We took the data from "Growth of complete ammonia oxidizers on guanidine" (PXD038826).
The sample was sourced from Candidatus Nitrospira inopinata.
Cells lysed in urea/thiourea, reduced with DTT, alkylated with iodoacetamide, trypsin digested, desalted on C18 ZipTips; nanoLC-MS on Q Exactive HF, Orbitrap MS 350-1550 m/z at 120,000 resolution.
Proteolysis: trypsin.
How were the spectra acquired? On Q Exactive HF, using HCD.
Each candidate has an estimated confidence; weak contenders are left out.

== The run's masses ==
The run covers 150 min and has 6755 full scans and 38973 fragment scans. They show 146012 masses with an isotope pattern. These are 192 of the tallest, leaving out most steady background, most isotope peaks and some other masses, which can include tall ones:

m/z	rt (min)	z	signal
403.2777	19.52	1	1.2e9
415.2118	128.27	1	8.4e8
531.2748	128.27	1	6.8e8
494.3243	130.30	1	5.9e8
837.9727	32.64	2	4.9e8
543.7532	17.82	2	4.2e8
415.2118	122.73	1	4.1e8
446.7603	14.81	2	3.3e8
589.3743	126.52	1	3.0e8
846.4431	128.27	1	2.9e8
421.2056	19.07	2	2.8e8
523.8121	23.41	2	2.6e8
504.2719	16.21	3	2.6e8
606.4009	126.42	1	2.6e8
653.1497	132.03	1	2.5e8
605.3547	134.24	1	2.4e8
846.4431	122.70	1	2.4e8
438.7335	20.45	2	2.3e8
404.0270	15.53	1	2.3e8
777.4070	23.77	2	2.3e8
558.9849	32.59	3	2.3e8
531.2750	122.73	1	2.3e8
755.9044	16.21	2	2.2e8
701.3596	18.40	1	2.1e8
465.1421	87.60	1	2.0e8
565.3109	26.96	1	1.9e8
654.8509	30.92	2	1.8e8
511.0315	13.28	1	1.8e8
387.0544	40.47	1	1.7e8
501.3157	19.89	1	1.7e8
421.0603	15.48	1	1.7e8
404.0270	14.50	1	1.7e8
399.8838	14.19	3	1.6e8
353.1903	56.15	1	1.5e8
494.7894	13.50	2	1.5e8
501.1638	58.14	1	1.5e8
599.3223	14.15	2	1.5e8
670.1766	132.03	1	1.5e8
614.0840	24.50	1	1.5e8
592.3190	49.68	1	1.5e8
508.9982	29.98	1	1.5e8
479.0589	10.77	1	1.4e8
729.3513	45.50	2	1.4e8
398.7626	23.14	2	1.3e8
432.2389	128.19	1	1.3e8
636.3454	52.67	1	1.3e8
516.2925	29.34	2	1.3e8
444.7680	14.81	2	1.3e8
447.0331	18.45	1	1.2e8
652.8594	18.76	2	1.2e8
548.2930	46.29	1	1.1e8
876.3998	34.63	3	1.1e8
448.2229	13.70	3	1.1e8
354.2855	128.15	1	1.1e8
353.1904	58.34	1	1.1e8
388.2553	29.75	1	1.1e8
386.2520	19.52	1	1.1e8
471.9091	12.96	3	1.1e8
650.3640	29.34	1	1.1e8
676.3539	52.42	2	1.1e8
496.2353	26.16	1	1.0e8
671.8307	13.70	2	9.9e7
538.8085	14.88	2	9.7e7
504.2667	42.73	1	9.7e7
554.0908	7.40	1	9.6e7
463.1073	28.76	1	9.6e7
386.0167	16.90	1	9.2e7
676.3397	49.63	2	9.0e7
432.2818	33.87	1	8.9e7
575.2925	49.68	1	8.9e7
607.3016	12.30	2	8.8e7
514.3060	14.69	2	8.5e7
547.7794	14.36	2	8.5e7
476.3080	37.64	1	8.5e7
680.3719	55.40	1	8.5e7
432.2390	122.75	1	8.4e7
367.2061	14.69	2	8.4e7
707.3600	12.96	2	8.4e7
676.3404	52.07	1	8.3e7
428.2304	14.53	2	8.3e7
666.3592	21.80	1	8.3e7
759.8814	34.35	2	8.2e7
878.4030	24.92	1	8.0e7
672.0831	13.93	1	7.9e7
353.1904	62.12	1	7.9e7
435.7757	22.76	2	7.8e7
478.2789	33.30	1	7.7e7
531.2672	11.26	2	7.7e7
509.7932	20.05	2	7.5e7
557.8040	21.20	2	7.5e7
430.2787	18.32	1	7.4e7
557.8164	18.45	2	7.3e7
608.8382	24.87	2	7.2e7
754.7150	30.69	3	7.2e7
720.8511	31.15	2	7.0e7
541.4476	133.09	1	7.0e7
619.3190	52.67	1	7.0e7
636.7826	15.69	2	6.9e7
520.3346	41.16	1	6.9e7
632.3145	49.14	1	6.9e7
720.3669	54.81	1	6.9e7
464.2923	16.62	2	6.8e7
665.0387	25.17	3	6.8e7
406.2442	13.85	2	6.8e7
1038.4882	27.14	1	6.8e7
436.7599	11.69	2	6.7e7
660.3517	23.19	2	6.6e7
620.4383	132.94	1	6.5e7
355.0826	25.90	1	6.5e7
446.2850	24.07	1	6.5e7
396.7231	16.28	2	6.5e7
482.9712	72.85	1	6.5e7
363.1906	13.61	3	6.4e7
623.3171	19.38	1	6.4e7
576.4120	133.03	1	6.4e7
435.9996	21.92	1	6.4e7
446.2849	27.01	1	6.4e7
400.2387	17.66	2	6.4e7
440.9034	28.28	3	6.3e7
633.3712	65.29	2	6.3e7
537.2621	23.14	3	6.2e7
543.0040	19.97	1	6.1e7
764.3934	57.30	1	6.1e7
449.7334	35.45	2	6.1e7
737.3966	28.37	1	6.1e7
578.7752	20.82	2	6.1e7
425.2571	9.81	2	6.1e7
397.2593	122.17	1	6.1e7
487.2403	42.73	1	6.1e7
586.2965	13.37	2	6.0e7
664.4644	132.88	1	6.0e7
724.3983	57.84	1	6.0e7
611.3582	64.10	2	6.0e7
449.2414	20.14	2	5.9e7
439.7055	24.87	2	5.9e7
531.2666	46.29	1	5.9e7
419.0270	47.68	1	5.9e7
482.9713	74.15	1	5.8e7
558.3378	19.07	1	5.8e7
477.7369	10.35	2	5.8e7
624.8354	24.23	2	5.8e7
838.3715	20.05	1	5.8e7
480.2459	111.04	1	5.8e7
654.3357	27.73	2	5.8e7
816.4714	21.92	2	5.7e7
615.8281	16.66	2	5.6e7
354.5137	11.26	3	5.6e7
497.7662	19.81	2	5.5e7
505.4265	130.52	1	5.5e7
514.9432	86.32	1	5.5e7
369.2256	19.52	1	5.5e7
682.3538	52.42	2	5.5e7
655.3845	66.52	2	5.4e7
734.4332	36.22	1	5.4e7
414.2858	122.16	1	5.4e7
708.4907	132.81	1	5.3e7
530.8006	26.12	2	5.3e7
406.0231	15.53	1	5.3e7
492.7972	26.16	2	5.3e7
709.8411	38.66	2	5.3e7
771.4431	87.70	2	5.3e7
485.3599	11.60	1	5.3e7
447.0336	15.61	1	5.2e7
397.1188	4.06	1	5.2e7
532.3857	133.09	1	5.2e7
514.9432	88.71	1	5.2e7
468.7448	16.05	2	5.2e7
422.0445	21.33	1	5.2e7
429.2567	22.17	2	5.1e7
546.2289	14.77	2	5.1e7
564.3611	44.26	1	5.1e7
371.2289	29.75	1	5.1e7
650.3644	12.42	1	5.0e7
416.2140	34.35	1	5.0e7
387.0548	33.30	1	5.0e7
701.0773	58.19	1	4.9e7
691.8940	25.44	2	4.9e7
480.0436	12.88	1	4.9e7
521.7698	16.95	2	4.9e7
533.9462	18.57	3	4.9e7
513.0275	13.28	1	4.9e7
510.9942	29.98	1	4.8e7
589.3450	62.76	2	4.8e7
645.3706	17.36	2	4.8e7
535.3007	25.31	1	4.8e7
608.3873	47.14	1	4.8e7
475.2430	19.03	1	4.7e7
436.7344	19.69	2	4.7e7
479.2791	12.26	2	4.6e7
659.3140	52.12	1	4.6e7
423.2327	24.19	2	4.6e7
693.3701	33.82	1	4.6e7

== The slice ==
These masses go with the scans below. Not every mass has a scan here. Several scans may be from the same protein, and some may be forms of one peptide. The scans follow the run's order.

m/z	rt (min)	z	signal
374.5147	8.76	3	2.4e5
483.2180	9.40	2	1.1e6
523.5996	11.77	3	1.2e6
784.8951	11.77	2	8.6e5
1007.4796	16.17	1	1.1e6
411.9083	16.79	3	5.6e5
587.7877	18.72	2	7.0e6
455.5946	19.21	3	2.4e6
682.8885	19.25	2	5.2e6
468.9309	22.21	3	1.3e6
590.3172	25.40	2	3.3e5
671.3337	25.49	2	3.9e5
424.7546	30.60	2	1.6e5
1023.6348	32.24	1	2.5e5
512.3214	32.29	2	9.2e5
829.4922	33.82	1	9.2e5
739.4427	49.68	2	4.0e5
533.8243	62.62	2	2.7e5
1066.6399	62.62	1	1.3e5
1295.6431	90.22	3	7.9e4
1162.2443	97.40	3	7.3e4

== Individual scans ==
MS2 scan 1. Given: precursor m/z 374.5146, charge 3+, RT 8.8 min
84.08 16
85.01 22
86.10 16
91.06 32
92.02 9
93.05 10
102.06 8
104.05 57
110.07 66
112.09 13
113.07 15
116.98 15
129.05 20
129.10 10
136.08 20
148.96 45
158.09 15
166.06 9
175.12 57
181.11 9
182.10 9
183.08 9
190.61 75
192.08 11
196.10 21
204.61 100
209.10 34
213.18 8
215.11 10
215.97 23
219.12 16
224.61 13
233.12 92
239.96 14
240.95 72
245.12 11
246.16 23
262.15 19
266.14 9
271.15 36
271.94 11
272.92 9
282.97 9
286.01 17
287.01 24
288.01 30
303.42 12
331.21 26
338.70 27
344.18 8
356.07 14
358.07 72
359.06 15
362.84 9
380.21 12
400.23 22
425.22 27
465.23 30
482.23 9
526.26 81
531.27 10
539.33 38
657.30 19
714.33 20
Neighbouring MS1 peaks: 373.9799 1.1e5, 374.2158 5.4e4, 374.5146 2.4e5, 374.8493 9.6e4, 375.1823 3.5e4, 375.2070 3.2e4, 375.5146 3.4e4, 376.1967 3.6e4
Fragment assignments: 175.12: y1 +R; 262.15: y2 +S; 425.22: y3 +Y; 526.26: y4 +T; 657.30: y5 +M; 714.33: y6 +G; 271.15: b2 +RN; 204.61: b3 2+ +H; 465.23: b4 +G; 233.12: b4 2+; 158.09: y1-NH3; 245.12: y2-NH3; 196.10: b3-NH3 2+; 224.61: b4-NH3 2+; 380.21: a3; 104.05: immonium M; 110.07: immonium H; 112.09: immonium R-NH3; 136.08: immonium Y
Suggested sequence: RNHGMTYSR
Conf.: confident
Other candidates: -
From: Large ribosomal subunit protein bL20 (rplT, A0A0S4KP60, Candidatus Nitrospira)

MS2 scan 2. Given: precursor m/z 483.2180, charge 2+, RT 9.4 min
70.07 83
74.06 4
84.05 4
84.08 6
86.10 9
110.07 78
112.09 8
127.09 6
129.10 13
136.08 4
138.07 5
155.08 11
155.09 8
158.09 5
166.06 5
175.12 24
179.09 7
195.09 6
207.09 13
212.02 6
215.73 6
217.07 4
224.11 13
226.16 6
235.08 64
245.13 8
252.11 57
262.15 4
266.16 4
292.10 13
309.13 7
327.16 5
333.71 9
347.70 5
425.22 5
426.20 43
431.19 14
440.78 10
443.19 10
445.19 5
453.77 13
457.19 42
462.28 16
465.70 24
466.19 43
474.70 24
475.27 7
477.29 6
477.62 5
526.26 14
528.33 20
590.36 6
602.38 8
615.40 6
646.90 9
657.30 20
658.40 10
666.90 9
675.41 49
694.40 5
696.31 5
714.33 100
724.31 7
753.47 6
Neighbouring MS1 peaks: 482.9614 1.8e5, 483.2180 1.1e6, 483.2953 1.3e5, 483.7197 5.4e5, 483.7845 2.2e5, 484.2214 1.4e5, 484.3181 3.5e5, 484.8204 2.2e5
Compared with scan 1, the neutral mass is about 156.10 Da lighter. Recurring here: scan 1's y1, y2, y3, y4, y5 and y6. Moved by the same mass: scan 1's b4 to 309.13 (b3 here).
Fragment assignments: 175.12: y1 +R; 262.15: y2 +S; 425.22: y3 +Y; 526.26: y4 +T; 657.30: y5 +M; 714.33: y6 +G; 426.20: y7 2+ +H; 252.11: b2 +NH; 309.13: b3 +G; 158.09: y1-NH3; 245.13: y2-NH3; 696.31: y6-H2O; 235.08: b2-NH3; 292.10: b3-NH3; 224.11: a2; 474.70: precursor-NH3 2+; 195.09: int(HG); 74.06: immonium T; 110.07: immonium H; 112.09: immonium R-NH3; 136.08: immonium Y
Suggested sequence: NHGMTYSR
Conf.: confident
Other candidates: -
From: Large ribosomal subunit protein bL20 (rplT, A0A0S4KP60, Candidatus Nitrospira)

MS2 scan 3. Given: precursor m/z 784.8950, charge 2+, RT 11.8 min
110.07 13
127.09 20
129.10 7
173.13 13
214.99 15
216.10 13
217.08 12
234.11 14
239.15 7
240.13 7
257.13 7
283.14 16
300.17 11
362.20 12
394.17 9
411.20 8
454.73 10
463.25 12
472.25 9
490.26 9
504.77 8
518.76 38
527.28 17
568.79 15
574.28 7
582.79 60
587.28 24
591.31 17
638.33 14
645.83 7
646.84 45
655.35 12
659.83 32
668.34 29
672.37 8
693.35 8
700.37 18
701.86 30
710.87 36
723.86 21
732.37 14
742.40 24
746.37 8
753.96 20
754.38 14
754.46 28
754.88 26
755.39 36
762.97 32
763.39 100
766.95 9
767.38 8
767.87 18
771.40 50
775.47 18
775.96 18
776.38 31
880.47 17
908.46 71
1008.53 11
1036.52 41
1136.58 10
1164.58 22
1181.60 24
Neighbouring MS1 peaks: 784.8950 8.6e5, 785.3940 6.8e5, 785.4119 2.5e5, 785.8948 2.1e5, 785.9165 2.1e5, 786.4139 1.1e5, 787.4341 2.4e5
Fragment assignments: 234.11: y2 +QS; 472.25: b4; 587.28: b5 +D; 700.37: b6 +L; 771.40: b7 +A; 908.46: b8 +H; 454.73: b8 2+; 1036.52: b9 +Q; 518.76: b9 2+; 1164.58: b10 +Q; 582.79: b10 2+; 668.34: b11 2+ +K[Carbamyl]; 732.37: b12 2+ +Q; 216.10: y2-H2O; 217.08: y2-NH3; 574.28: b10-NH3 2+; 659.83: b11-NH3 2+; 723.86: b12-NH3 2+; 173.13: a2; 672.37: a6; 880.47: a8; 1008.53: a9; 1136.58: a10; 776.38: precursor-NH3 2+; 257.13: int(QQ); 300.17: int(QK[Carbamyl]); 110.07: immonium H
Suggested sequence: TVDRDLAHQQK[Carbamyl]QS
Conf.: fairly confident
Other candidates: -
From: Nicotinate phosphoribosyltransferase (pncB, A0A0S4KSZ6, Candidatus Nitrospira)

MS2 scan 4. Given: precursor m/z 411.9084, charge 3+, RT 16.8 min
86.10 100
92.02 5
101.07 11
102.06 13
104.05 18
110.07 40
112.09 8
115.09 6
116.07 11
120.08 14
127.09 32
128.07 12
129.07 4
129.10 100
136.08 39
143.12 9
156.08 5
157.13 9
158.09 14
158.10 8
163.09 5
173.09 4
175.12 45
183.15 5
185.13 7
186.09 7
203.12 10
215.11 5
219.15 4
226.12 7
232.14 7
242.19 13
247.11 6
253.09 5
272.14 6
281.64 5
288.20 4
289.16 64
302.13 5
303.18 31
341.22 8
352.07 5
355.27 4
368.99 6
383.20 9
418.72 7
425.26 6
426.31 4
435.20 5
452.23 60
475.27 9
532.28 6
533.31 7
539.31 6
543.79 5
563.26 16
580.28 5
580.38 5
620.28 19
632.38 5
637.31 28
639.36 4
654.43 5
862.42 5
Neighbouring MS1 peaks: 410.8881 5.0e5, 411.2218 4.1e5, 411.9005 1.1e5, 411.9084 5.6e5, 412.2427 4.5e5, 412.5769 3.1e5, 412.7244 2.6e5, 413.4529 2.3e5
Fragment assignments: 175.12: y1 +R; 232.14: y2 +G; 289.16: y3 +G; 452.23: y4 +Y; 580.28: y5 +Q; 637.31: y6 +G; 242.19: b2 +LK; 355.27: b3 +L; 426.31: b4 +A; 654.43: b6 +K[Carbamyl]G; 158.09: y1-NH3; 215.11: y2-NH3; 272.14: y3-NH3; 435.20: y4-NH3; 563.26: y5-NH3; 620.28: y6-NH3; 862.42: y8-NH3; 580.38: b5-NH3; 157.13: int(LA-CO); 185.13: int(LA); 186.09: int(GQ); 86.10: immonium L/I; 101.07: immonium Q; 112.09: immonium R-NH3; 136.08: immonium Y
Suggested sequence: LKLAK[Carbamyl]GQYGGR
Conf.: leaning
Other candidates: [Carbamyl]-LKLAKGQYGGR, doubtful
Positional isomers that this scan does not fully resolve.
From: Large ribosomal subunit protein bL20 (rplT, A0A0S4KP60, Candidatus Nitrospira)

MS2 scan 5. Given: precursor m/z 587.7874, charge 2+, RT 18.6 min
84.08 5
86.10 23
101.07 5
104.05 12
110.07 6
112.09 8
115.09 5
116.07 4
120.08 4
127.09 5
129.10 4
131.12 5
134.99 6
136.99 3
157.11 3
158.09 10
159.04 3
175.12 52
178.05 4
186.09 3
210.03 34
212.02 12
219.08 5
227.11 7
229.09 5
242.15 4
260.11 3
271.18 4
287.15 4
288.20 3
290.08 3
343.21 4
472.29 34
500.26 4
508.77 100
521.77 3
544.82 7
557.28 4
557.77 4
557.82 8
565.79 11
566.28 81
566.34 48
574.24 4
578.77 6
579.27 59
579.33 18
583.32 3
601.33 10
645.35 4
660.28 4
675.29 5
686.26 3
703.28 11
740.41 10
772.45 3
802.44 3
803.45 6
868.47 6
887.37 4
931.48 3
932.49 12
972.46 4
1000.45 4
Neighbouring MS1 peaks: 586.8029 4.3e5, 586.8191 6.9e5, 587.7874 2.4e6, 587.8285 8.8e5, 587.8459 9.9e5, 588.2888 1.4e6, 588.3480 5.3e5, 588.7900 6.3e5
Fragment assignments: 175.12: y1 +R; 288.20: y2 +L; 472.29: y4 +PS; 601.33: y5 +E; 508.77: y8 2+ +MQR; 159.04: b1 +[Carbamyl]-D; 290.08: b2 +M; 574.24: b4 +QR; 703.28: b5 +E; 887.37: b7 +PS; 1000.45: b8 +L; 157.11: y1-H2O; 158.09: y1-NH3; 271.18: y2-NH3; 583.32: y5-H2O; 740.41: y6-NH3; 868.47: y7-NH3; 500.26: y8-NH3 2+; 686.26: b5-NH3; 675.29: a5; 972.46: a8; 579.27: precursor-NH3 2+; 260.11: int(MQ); 86.10: immonium L/I; 101.07: immonium Q; 104.05: immonium M; 112.09: immonium R-NH3
Suggested sequence: [Carbamyl]-DMQREPSLR
Conf.: leaning
Other candidates: -
From: Polymer-forming cytoskeletal protein (NITINOP_0899, A0A0S4KW76, Candidatus Nitrospira), if the peptide is right

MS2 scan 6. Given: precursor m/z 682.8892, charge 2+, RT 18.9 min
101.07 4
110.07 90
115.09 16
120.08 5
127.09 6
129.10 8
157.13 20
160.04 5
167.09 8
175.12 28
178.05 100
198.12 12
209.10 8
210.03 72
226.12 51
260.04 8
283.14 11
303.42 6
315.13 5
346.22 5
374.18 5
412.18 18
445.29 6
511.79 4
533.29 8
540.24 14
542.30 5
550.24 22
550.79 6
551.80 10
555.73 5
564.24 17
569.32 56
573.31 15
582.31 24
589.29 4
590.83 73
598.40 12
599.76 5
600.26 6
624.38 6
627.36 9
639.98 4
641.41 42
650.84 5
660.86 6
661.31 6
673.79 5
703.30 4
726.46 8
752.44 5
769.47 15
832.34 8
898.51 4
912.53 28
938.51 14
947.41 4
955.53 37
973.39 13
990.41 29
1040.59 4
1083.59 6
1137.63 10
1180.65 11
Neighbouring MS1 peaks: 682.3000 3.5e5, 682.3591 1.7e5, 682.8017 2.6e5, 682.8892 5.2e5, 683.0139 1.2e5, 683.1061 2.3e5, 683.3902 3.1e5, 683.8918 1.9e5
Fragment assignments: 175.12: y1 +R; 346.22: y2 +K[Carbamyl]; 445.29: y3 +V; 641.41: y5 +PV; 769.47: y6 +Q; 898.51: y7 +E; 955.53: y8 +G; 1083.59: y9 +Q; 542.30: y9 2+; 1180.65: y10 +P; 590.83: y10 2+; 624.38: y5-NH3; 752.44: y6-NH3; 938.51: y8-NH3; 533.29: y9-H2O 2+; 582.31: y10-NH3 2+; 157.13: a2; 283.14: int(PQG); 315.13: int(QGE); 412.18: int(PQGE); 540.24: int(PQGEQ); 101.07: immonium Q
Suggested sequence: AIPQGEQPVVK[Carbamyl]R
Conf.: fairly confident
Other candidates: -
From: Polymer-forming cytoskeletal protein (NITINOP_0899, A0A0S4KW76, Candidatus Nitrospira)

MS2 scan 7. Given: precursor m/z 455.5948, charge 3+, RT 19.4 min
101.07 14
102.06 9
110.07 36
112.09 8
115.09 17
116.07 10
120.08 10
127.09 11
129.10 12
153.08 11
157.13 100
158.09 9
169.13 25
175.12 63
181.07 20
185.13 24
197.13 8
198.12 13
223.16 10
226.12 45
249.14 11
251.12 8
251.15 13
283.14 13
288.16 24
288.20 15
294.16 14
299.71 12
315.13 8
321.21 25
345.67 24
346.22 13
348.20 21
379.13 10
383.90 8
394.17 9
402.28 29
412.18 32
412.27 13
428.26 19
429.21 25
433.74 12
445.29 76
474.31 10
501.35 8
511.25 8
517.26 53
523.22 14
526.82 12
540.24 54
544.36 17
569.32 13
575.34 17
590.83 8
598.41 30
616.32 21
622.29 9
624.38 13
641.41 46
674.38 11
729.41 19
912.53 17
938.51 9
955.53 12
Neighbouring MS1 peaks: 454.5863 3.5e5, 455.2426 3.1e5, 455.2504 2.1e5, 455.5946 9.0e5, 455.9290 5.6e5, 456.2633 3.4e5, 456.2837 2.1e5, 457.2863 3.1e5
Same neutral mass as scan 6, in a different charge state. Shared peaks include that scan's y1, y2, y3, y5, y8 and y10 2+.
Fragment assignments: 175.12: y1 +R; 346.22: y2 +K[Carbamyl]; 445.29: y3 +V; 544.36: y4 +V; 641.41: y5 +P; 321.21: y5 2+; 955.53: y8 +GEQ; 590.83: y10 2+ +PQ; 185.13: b2 +AI; 158.09: y1-NH3; 428.26: y3-NH3; 624.38: y5-NH3; 938.51: y8-NH3; 157.13: a2; 283.14: int(PQG); 315.13: int(QGE); 412.18: int(PQGE); 540.24: int(PQGEQ); 101.07: immonium Q; 102.06: immonium E; 112.09: immonium R-NH3
Suggested sequence: AIPQGEQPVVK[Carbamyl]R
Conf.: fairly confident
Other candidates: -
From: Polymer-forming cytoskeletal protein (NITINOP_0899, A0A0S4KW76, Candidatus Nitrospira)

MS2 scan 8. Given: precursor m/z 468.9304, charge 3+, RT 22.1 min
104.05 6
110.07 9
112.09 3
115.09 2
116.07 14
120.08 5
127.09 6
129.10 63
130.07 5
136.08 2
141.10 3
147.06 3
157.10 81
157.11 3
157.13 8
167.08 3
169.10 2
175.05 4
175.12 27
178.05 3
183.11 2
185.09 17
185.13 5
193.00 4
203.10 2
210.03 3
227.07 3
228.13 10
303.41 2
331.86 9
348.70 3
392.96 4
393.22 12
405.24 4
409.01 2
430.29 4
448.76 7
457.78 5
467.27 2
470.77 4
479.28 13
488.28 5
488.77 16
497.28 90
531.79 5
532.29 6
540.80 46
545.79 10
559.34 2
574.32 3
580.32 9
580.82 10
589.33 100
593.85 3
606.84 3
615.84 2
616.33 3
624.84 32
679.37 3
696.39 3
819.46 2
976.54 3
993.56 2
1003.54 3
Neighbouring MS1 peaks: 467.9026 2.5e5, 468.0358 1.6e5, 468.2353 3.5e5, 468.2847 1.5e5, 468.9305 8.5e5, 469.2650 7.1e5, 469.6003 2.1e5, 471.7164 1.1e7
Fragment assignments: 175.12: y1 +R; 430.29: y3 +VR; 559.34: y4 +E; 696.39: y5 +H; 348.70: y5 2+; 405.24: y6 2+ +L; 448.76: y7 2+ +S; 993.56: y8 +P; 497.28: y8 2+; 540.80: y9 2+ +S; 589.33: y10 2+ +P; 393.22: y10 3+; 624.84: y11 2+ +A; 157.10: b1 +[Carbamyl]-L; 228.13: b2 +A; 615.84: b11 2+; 157.11: y1-H2O; 679.37: y5-NH3; 976.54: y8-NH3; 488.28: y8-H2O 2+; 488.77: y8-NH3 2+; 531.79: y9-H2O 2+; 532.29: y9-NH3 2+; 580.32: y10-H2O 2+; 580.82: y10-NH3 2+; 616.33: y11-NH3 2+; 129.10: a1; 141.10: int(AP-CO); 167.08: int(PS-H2O); 169.10: int(AP); 185.09: int(PS); 110.07: immonium H; 112.09: immonium R-NH3
Suggested sequence: [Carbamyl]-LAPSPSLHEVRR
Conf.: fairly confident
Other candidates: -
From: Nicotinate phosphoribosyltransferase (pncB, A0A0S4KSZ6, Candidatus Nitrospira)

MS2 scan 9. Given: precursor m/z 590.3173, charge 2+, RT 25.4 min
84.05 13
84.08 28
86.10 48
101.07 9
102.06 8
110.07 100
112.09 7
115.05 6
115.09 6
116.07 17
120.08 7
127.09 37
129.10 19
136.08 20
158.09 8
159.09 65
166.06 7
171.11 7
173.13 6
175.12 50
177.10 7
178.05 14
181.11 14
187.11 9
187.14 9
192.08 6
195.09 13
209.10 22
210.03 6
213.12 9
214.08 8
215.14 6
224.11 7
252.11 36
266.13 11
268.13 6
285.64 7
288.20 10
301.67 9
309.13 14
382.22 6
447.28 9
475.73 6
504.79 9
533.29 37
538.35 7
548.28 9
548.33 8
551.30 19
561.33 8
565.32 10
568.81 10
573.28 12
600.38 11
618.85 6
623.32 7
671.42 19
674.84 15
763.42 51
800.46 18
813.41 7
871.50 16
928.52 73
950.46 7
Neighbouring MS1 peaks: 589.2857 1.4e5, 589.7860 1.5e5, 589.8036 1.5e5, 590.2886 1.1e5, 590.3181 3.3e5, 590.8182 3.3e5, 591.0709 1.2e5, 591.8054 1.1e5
Fragment assignments: 175.12: y1 +R; 600.38: y6; 671.42: y7 +A; 800.46: y8 +E; 871.50: y9 +A; 928.52: y10 +G; 533.29: y11 2+ +H; 115.05: b1 +[Carbamyl]-A; 252.11: b2 +H; 309.13: b3 +G; 158.09: y1-NH3; 224.11: a2; 171.11: int(GL); 195.09: int(HG); 266.13: int(HGA); 84.05: immonium E-H2O; 86.10: immonium L/I; 102.06: immonium E; 110.07: immonium H; 112.09: immonium R-NH3
Suggested sequence: [Carbamyl]-AHGAEAGLLAAR
Conf.: leaning
Other candidates: -
From: Nicotinate phosphoribosyltransferase (pncB, A0A0S4KSZ6, Candidatus Nitrospira), if the peptide is right

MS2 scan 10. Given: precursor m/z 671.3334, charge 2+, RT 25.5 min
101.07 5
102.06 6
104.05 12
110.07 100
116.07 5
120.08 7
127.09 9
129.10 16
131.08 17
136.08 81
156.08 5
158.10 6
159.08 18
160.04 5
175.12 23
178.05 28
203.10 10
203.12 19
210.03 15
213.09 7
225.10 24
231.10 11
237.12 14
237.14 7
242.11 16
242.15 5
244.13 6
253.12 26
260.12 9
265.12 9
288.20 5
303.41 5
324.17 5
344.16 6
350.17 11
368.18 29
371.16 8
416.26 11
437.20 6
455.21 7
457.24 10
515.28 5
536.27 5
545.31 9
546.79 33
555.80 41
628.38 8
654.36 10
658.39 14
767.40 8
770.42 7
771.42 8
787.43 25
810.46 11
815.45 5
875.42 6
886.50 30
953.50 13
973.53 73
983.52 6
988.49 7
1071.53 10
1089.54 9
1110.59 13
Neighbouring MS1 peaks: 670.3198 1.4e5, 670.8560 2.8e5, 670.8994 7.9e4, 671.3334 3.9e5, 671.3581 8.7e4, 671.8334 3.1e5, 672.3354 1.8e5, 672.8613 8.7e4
Fragment assignments: 253.12: y2 +YA; 767.40: y7; 953.50: y9 +SV; 159.08: b2 +SA; 260.12: b3 +T; 875.42: b9; 988.49: b10 +L; 1089.54: b11 +T; 242.11: b3-H2O; 371.16: b4-H2O; 1071.53: b11-H2O; 536.27: b11-H2O 2+; 131.08: a2; 102.06: immonium E; 136.08: immonium Y
Suggested sequence: SATESVDKGLTYA
Conf.: confident
Other candidates: -
From: Large ribosomal subunit protein bL20 (rplT, A0A0S4KP60, Candidatus Nitrospira)

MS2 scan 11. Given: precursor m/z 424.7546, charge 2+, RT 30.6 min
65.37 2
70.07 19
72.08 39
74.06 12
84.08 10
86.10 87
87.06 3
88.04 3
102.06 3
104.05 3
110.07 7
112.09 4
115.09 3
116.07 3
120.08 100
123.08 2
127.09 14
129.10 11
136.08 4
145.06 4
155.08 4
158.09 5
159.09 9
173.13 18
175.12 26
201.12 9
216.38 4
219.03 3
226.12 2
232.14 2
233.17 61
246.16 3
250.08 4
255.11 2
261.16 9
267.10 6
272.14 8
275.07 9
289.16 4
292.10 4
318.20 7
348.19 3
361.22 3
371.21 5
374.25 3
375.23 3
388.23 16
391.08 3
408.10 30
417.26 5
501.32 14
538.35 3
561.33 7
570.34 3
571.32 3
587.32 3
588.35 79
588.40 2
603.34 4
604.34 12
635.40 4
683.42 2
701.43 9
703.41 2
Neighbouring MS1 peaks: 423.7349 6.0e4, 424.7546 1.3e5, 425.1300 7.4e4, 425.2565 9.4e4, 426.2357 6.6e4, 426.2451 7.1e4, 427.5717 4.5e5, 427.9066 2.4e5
Fragment assignments: 175.12: y1 +R; 289.16: y2 +N; 388.23: y3 +V; 501.32: y4 +L; 588.35: y5 +S; 701.43: y6 +L; 261.16: b2 +FL; 348.19: b3 +S; 158.09: y1-NH3; 272.14: y2-NH3; 371.21: y3-NH3; 570.34: y5-H2O; 571.32: y5-NH3; 683.42: y6-H2O; 233.17: a2; 173.13: int(LS-CO); 201.12: int(LS); 72.08: immonium V; 86.10: immonium L/I; 87.06: immonium N; 112.09: immonium R-NH3; 120.08: immonium F
Suggested sequence: FLSLVNR
Conf.: confident
Other candidates: -
From: Mannosylglycerate hydrolase MGH1-like glycoside hydrolase domain-containing protein (NITINOP_2711, A0A0S4KT92, Candidatus Nitrospira)

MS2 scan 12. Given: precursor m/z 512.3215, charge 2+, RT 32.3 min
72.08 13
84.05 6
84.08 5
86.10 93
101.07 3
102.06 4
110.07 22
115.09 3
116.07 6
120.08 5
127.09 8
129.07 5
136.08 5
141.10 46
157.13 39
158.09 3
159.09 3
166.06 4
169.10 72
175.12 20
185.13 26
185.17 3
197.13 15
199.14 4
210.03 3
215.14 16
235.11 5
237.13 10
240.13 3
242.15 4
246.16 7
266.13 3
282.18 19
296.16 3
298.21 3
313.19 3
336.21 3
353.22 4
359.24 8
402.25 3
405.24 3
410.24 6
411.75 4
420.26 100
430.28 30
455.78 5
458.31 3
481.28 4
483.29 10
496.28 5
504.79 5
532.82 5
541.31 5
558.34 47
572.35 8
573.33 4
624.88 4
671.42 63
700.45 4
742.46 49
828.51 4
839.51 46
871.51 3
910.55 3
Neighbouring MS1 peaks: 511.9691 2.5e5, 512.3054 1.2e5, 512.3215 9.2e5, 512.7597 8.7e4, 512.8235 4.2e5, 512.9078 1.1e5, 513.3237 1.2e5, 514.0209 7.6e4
Fragment assignments: 175.12: y1 +R; 246.16: y2 +A; 359.24: y3 +L; 430.28: y4 +A; 558.34: y5 +Q; 671.42: y6 +L; 336.21: y6 2+; 742.46: y7 +A; 839.51: y8 +P; 420.26: y8 2+; 910.55: y9 +A; 455.78: y9 2+; 185.13: b2 +IA; 282.18: b3 +P; 353.22: b4 +A; 158.09: y1-NH3; 541.31: y5-NH3; 411.75: y8-NH3 2+; 157.13: a2; 141.10: int(AP-CO); 169.10: int(AP); 240.13: int(APA); 242.15: int(LQ); 313.19: int(ALQ); 410.24: int(PALQ); 481.28: int(PALQA); 84.05: immonium Q-NH3; 86.10: immonium L/I; 101.07: immonium Q
Suggested sequence: IAPALQALAR
Conf.: confident
Other candidates: -
From: Nicotinate phosphoribosyltransferase (pncB, A0A0S4KSZ6, Candidatus Nitrospira)

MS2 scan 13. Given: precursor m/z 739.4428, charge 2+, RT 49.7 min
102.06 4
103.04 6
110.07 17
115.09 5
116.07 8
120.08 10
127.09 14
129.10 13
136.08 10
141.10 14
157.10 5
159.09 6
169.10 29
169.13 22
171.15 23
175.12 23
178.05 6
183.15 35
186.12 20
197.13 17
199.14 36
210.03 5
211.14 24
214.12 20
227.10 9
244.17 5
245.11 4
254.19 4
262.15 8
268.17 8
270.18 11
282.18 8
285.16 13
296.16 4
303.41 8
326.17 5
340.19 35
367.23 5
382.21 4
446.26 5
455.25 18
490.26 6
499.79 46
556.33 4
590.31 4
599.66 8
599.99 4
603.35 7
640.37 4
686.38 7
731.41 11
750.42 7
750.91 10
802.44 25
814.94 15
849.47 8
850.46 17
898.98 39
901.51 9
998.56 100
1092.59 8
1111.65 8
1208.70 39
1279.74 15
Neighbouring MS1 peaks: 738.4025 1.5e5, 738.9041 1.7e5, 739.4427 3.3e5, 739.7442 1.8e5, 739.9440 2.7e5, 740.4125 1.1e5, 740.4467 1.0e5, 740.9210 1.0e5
Fragment assignments: 175.12: y1 +R; 262.15: y2 +S; 490.26: y4 +VE; 603.35: y5 +L; 731.41: y6 +Q; 802.44: y7 +A; 901.51: y8 +V; 998.56: y9 +P; 499.79: y9 2+; 1111.65: y10 +L; 556.33: y10 2+; 1208.70: y11 +P; 1279.74: y12 +A; 640.37: y12 2+; 199.14: b2 +VV; 270.18: b3 +A; 367.23: b4 +P; 171.15: a2; 141.10: int(AP-CO); 169.10: int(AP); 169.13: int(PV-CO); 183.15: int(PL-CO); 197.13: int(PV); 211.14: int(PL); 268.17: int(VAP); 282.18: int(APL); 102.06: immonium E
Suggested sequence: VVAPLPVAQLVESR
Conf.: confident
Other candidates: -
From: Nicotinate phosphoribosyltransferase (pncB, A0A0S4KSZ6, Candidatus Nitrospira)

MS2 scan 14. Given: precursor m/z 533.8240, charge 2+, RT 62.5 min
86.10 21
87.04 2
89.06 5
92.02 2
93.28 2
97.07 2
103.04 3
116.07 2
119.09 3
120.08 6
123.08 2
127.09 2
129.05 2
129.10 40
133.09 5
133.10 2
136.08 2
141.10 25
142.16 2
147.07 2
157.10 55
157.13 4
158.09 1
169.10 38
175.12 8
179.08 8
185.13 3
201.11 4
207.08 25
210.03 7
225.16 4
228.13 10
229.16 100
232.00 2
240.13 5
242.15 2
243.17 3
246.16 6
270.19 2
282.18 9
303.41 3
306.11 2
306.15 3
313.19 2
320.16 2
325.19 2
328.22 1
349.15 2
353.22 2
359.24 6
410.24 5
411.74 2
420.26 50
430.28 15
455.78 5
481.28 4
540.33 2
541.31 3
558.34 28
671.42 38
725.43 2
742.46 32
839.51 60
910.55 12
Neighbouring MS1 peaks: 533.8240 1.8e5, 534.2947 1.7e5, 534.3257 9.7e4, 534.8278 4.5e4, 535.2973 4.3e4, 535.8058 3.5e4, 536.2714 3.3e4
Against scan 12, this peptide measures about 43.00 Da heavier. Shared peaks include scan 12's y4, y5, y6, y7, y8, y8 2+, y9 and y9 2+. Shifted by that mass: scan 12's b2 to 228.13, b3 to 325.19.
Fragment assignments: 175.12: y1 +R; 246.16: y2 +A; 359.24: y3 +L; 430.28: y4 +A; 558.34: y5 +Q; 671.42: y6 +L; 742.46: y7 +A; 839.51: y8 +P; 420.26: y8 2+; 910.55: y9 +A; 455.78: y9 2+; 157.10: b1 +[Carbamyl]-I; 228.13: b2 +A; 325.19: b3 +P; 158.09: y1-NH3; 541.31: y5-NH3; 725.43: y7-NH3; 411.74: y8-NH3 2+; 129.10: a1; 141.10: int(AP-CO); 157.13: int(AL-CO); 169.10: int(AP); 185.13: int(AL); 240.13: int(APA); 242.15: int(LQ); 282.18: int(PAL); 313.19: int(ALQ); 353.22: int(APAL); 410.24: int(PALQ); 481.28: int(PALQA); 86.10: immonium L/I
Suggested sequence: [Carbamyl]-IAPALQALAR
Conf.: fairly confident
Other candidates: -
From: Nicotinate phosphoribosyltransferase (pncB, A0A0S4KSZ6, Candidatus Nitrospira)

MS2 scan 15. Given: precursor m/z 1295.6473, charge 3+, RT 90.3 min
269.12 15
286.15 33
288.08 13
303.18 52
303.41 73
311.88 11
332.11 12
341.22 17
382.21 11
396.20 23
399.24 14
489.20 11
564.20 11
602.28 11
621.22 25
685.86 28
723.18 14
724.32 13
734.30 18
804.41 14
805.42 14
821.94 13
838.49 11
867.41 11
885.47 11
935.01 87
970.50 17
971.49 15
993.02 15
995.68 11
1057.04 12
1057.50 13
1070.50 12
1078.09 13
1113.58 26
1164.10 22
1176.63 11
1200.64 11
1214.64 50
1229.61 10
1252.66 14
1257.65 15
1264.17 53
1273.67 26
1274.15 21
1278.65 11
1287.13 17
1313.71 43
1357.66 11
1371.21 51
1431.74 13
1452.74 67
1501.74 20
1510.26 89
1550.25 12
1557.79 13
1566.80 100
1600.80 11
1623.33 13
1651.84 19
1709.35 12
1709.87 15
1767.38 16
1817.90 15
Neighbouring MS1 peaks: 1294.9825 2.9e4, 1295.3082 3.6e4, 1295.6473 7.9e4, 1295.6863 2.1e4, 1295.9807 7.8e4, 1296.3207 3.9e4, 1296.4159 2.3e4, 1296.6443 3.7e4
Fragment assignments: 303.18: y3 +GAR; 804.41: y7; 1273.67: y11; 685.86: y12 2+ +P; 885.47: y16 2+; 935.01: y17 2+ +V; 1057.04: y19 2+ +ED; 1113.58: y20 2+ +L; 1164.10: y21 2+ +T; 1214.64: y22 2+ +T; 1264.17: y23 2+ +V; 1313.71: y24 2+ +V; 1371.21: y25 2+ +D; 1452.74: y26 2+ +Y; 1510.26: y27 2+ +D; 1566.80: y28 2+ +L; 1623.33: y29 2+ +L; 1651.84: y30 2+ +G; 1709.35: y31 2+ +D; 286.15: y3-NH3; 1501.74: y27-NH3 2+; 1557.79: y28-H2O 2+; 564.20: b5-H2O; 621.22: b6-H2O; 734.30: b7-H2O; 288.08: int(DDG); 332.11: int(TDD)
Suggested sequence: SYTDDGLLDYDVVTTLEDVQTGLPLLQDVMRDGAR via the M+1 peak
Conf.: confident
Other candidates: -
From: Nicotinate phosphoribosyltransferase (pncB, A0A0S4KSZ6, Candidatus Nitrospira)

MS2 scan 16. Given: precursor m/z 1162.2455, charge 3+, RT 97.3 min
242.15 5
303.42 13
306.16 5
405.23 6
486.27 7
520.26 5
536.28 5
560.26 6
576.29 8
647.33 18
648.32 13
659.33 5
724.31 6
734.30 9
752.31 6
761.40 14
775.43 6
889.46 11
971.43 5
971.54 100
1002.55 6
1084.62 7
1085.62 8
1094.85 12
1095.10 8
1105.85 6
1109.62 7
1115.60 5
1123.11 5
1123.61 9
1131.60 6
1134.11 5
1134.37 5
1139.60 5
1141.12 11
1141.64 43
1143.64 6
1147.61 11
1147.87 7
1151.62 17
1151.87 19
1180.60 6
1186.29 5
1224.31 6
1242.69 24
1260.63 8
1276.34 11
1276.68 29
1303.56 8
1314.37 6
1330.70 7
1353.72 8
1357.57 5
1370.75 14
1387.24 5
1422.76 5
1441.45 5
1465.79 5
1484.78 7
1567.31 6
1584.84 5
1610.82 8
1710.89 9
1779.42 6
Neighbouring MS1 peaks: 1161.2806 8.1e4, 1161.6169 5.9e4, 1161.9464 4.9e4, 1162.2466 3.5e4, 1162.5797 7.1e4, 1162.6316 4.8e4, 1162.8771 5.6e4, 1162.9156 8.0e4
Fragment assignments: 306.16: y2 +MR; 405.23: y3 +V; 520.26: y4 +D; 648.32: y5 +Q; 761.40: y6 +L; 971.54: y8 +PL; 486.27: y8 2+; 1084.62: y9 +L; 1141.64: y10 +G; 1242.69: y11 +T; 1370.75: y12 +Q; 1584.84: y14 +DV; 1567.31: y28 2+; 752.31: b7; 1357.57: b12; 1123.61: y10-H2O; 1353.72: y12-NH3; 734.30: b7-H2O; 724.31: a7; 242.15: int(LQ); 1085.62: y9 iso1
Suggested sequence: SYTDDGLLDYDVVTTLEDVQTGLPLLQDVMR
Conf.: fairly confident
Other candidates: -
From: Nicotinate phosphoribosyltransferase (pncB, A0A0S4KSZ6, Candidatus Nitrospira)

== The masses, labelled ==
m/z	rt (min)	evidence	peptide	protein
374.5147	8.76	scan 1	RNHGMTYSR	rplT
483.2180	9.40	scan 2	NHGMTYSR	rplT
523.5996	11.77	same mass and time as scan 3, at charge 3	TVDRDLAHQQK[Carbamyl]QS	pncB
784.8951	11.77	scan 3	TVDRDLAHQQK[Carbamyl]QS	pncB
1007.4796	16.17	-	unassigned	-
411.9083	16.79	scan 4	LKLAK[Carbamyl]GQYGGR (site uncertain)	rplT
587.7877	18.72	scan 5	[Carbamyl]-DMQREPSLR (uncertain)	Polymer-forming cytoskeletal protein (A0A0S4KW76), if the peptide is right
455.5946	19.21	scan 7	AIPQGEQPVVK[Carbamyl]R	Polymer-forming cytoskeletal protein (A0A0S4KW76)
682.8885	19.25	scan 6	AIPQGEQPVVK[Carbamyl]R	Polymer-forming cytoskeletal protein (A0A0S4KW76)
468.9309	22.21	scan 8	[Carbamyl]-LAPSPSLHEVRR	pncB
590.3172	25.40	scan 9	[Carbamyl]-AHGAEAGLLAAR (uncertain)	pncB, if the peptide is right
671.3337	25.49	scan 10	SATESVDKGLTYA	rplT
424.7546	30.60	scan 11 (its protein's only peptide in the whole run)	FLSLVNR	Mannosylglycerate hydrolase MGH1-like glycoside hydrolase domain-containing protein (A0A0S4KT92) (rests on one peptide)
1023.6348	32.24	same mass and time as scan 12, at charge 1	IAPALQALAR	pncB
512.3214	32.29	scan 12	IAPALQALAR	pncB
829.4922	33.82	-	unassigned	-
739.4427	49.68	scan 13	VVAPLPVAQLVESR	pncB
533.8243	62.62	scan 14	[Carbamyl]-IAPALQALAR	pncB
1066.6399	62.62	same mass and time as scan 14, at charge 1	[Carbamyl]-IAPALQALAR	pncB
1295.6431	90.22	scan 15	SYTDDGLLDYDVVTTLEDVQTGLPLLQDVMRDGAR via the M+1 peak	pncB
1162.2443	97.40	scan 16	SYTDDGLLDYDVVTTLEDVQTGLPLLQDVMR	pncB

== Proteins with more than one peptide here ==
- Scans 1, 2, 4 and 10: 4 peptides of Large ribosomal subunit protein bL20 (rplT, A0A0S4KP60, Candidatus Nitrospira). These scans cover residues 18-28, 34-46 and 70-78 of its 122 residues.
- Scans 3, 8, 12, 13, 14, 15 and 16: 6 peptides of Nicotinate phosphoribosyltransferase (pncB, A0A0S4KSZ6, Candidatus Nitrospira). These scans cover residues 112-125, 357-403 and 429-451 of its 451 residues. Scan 9 may belong here too.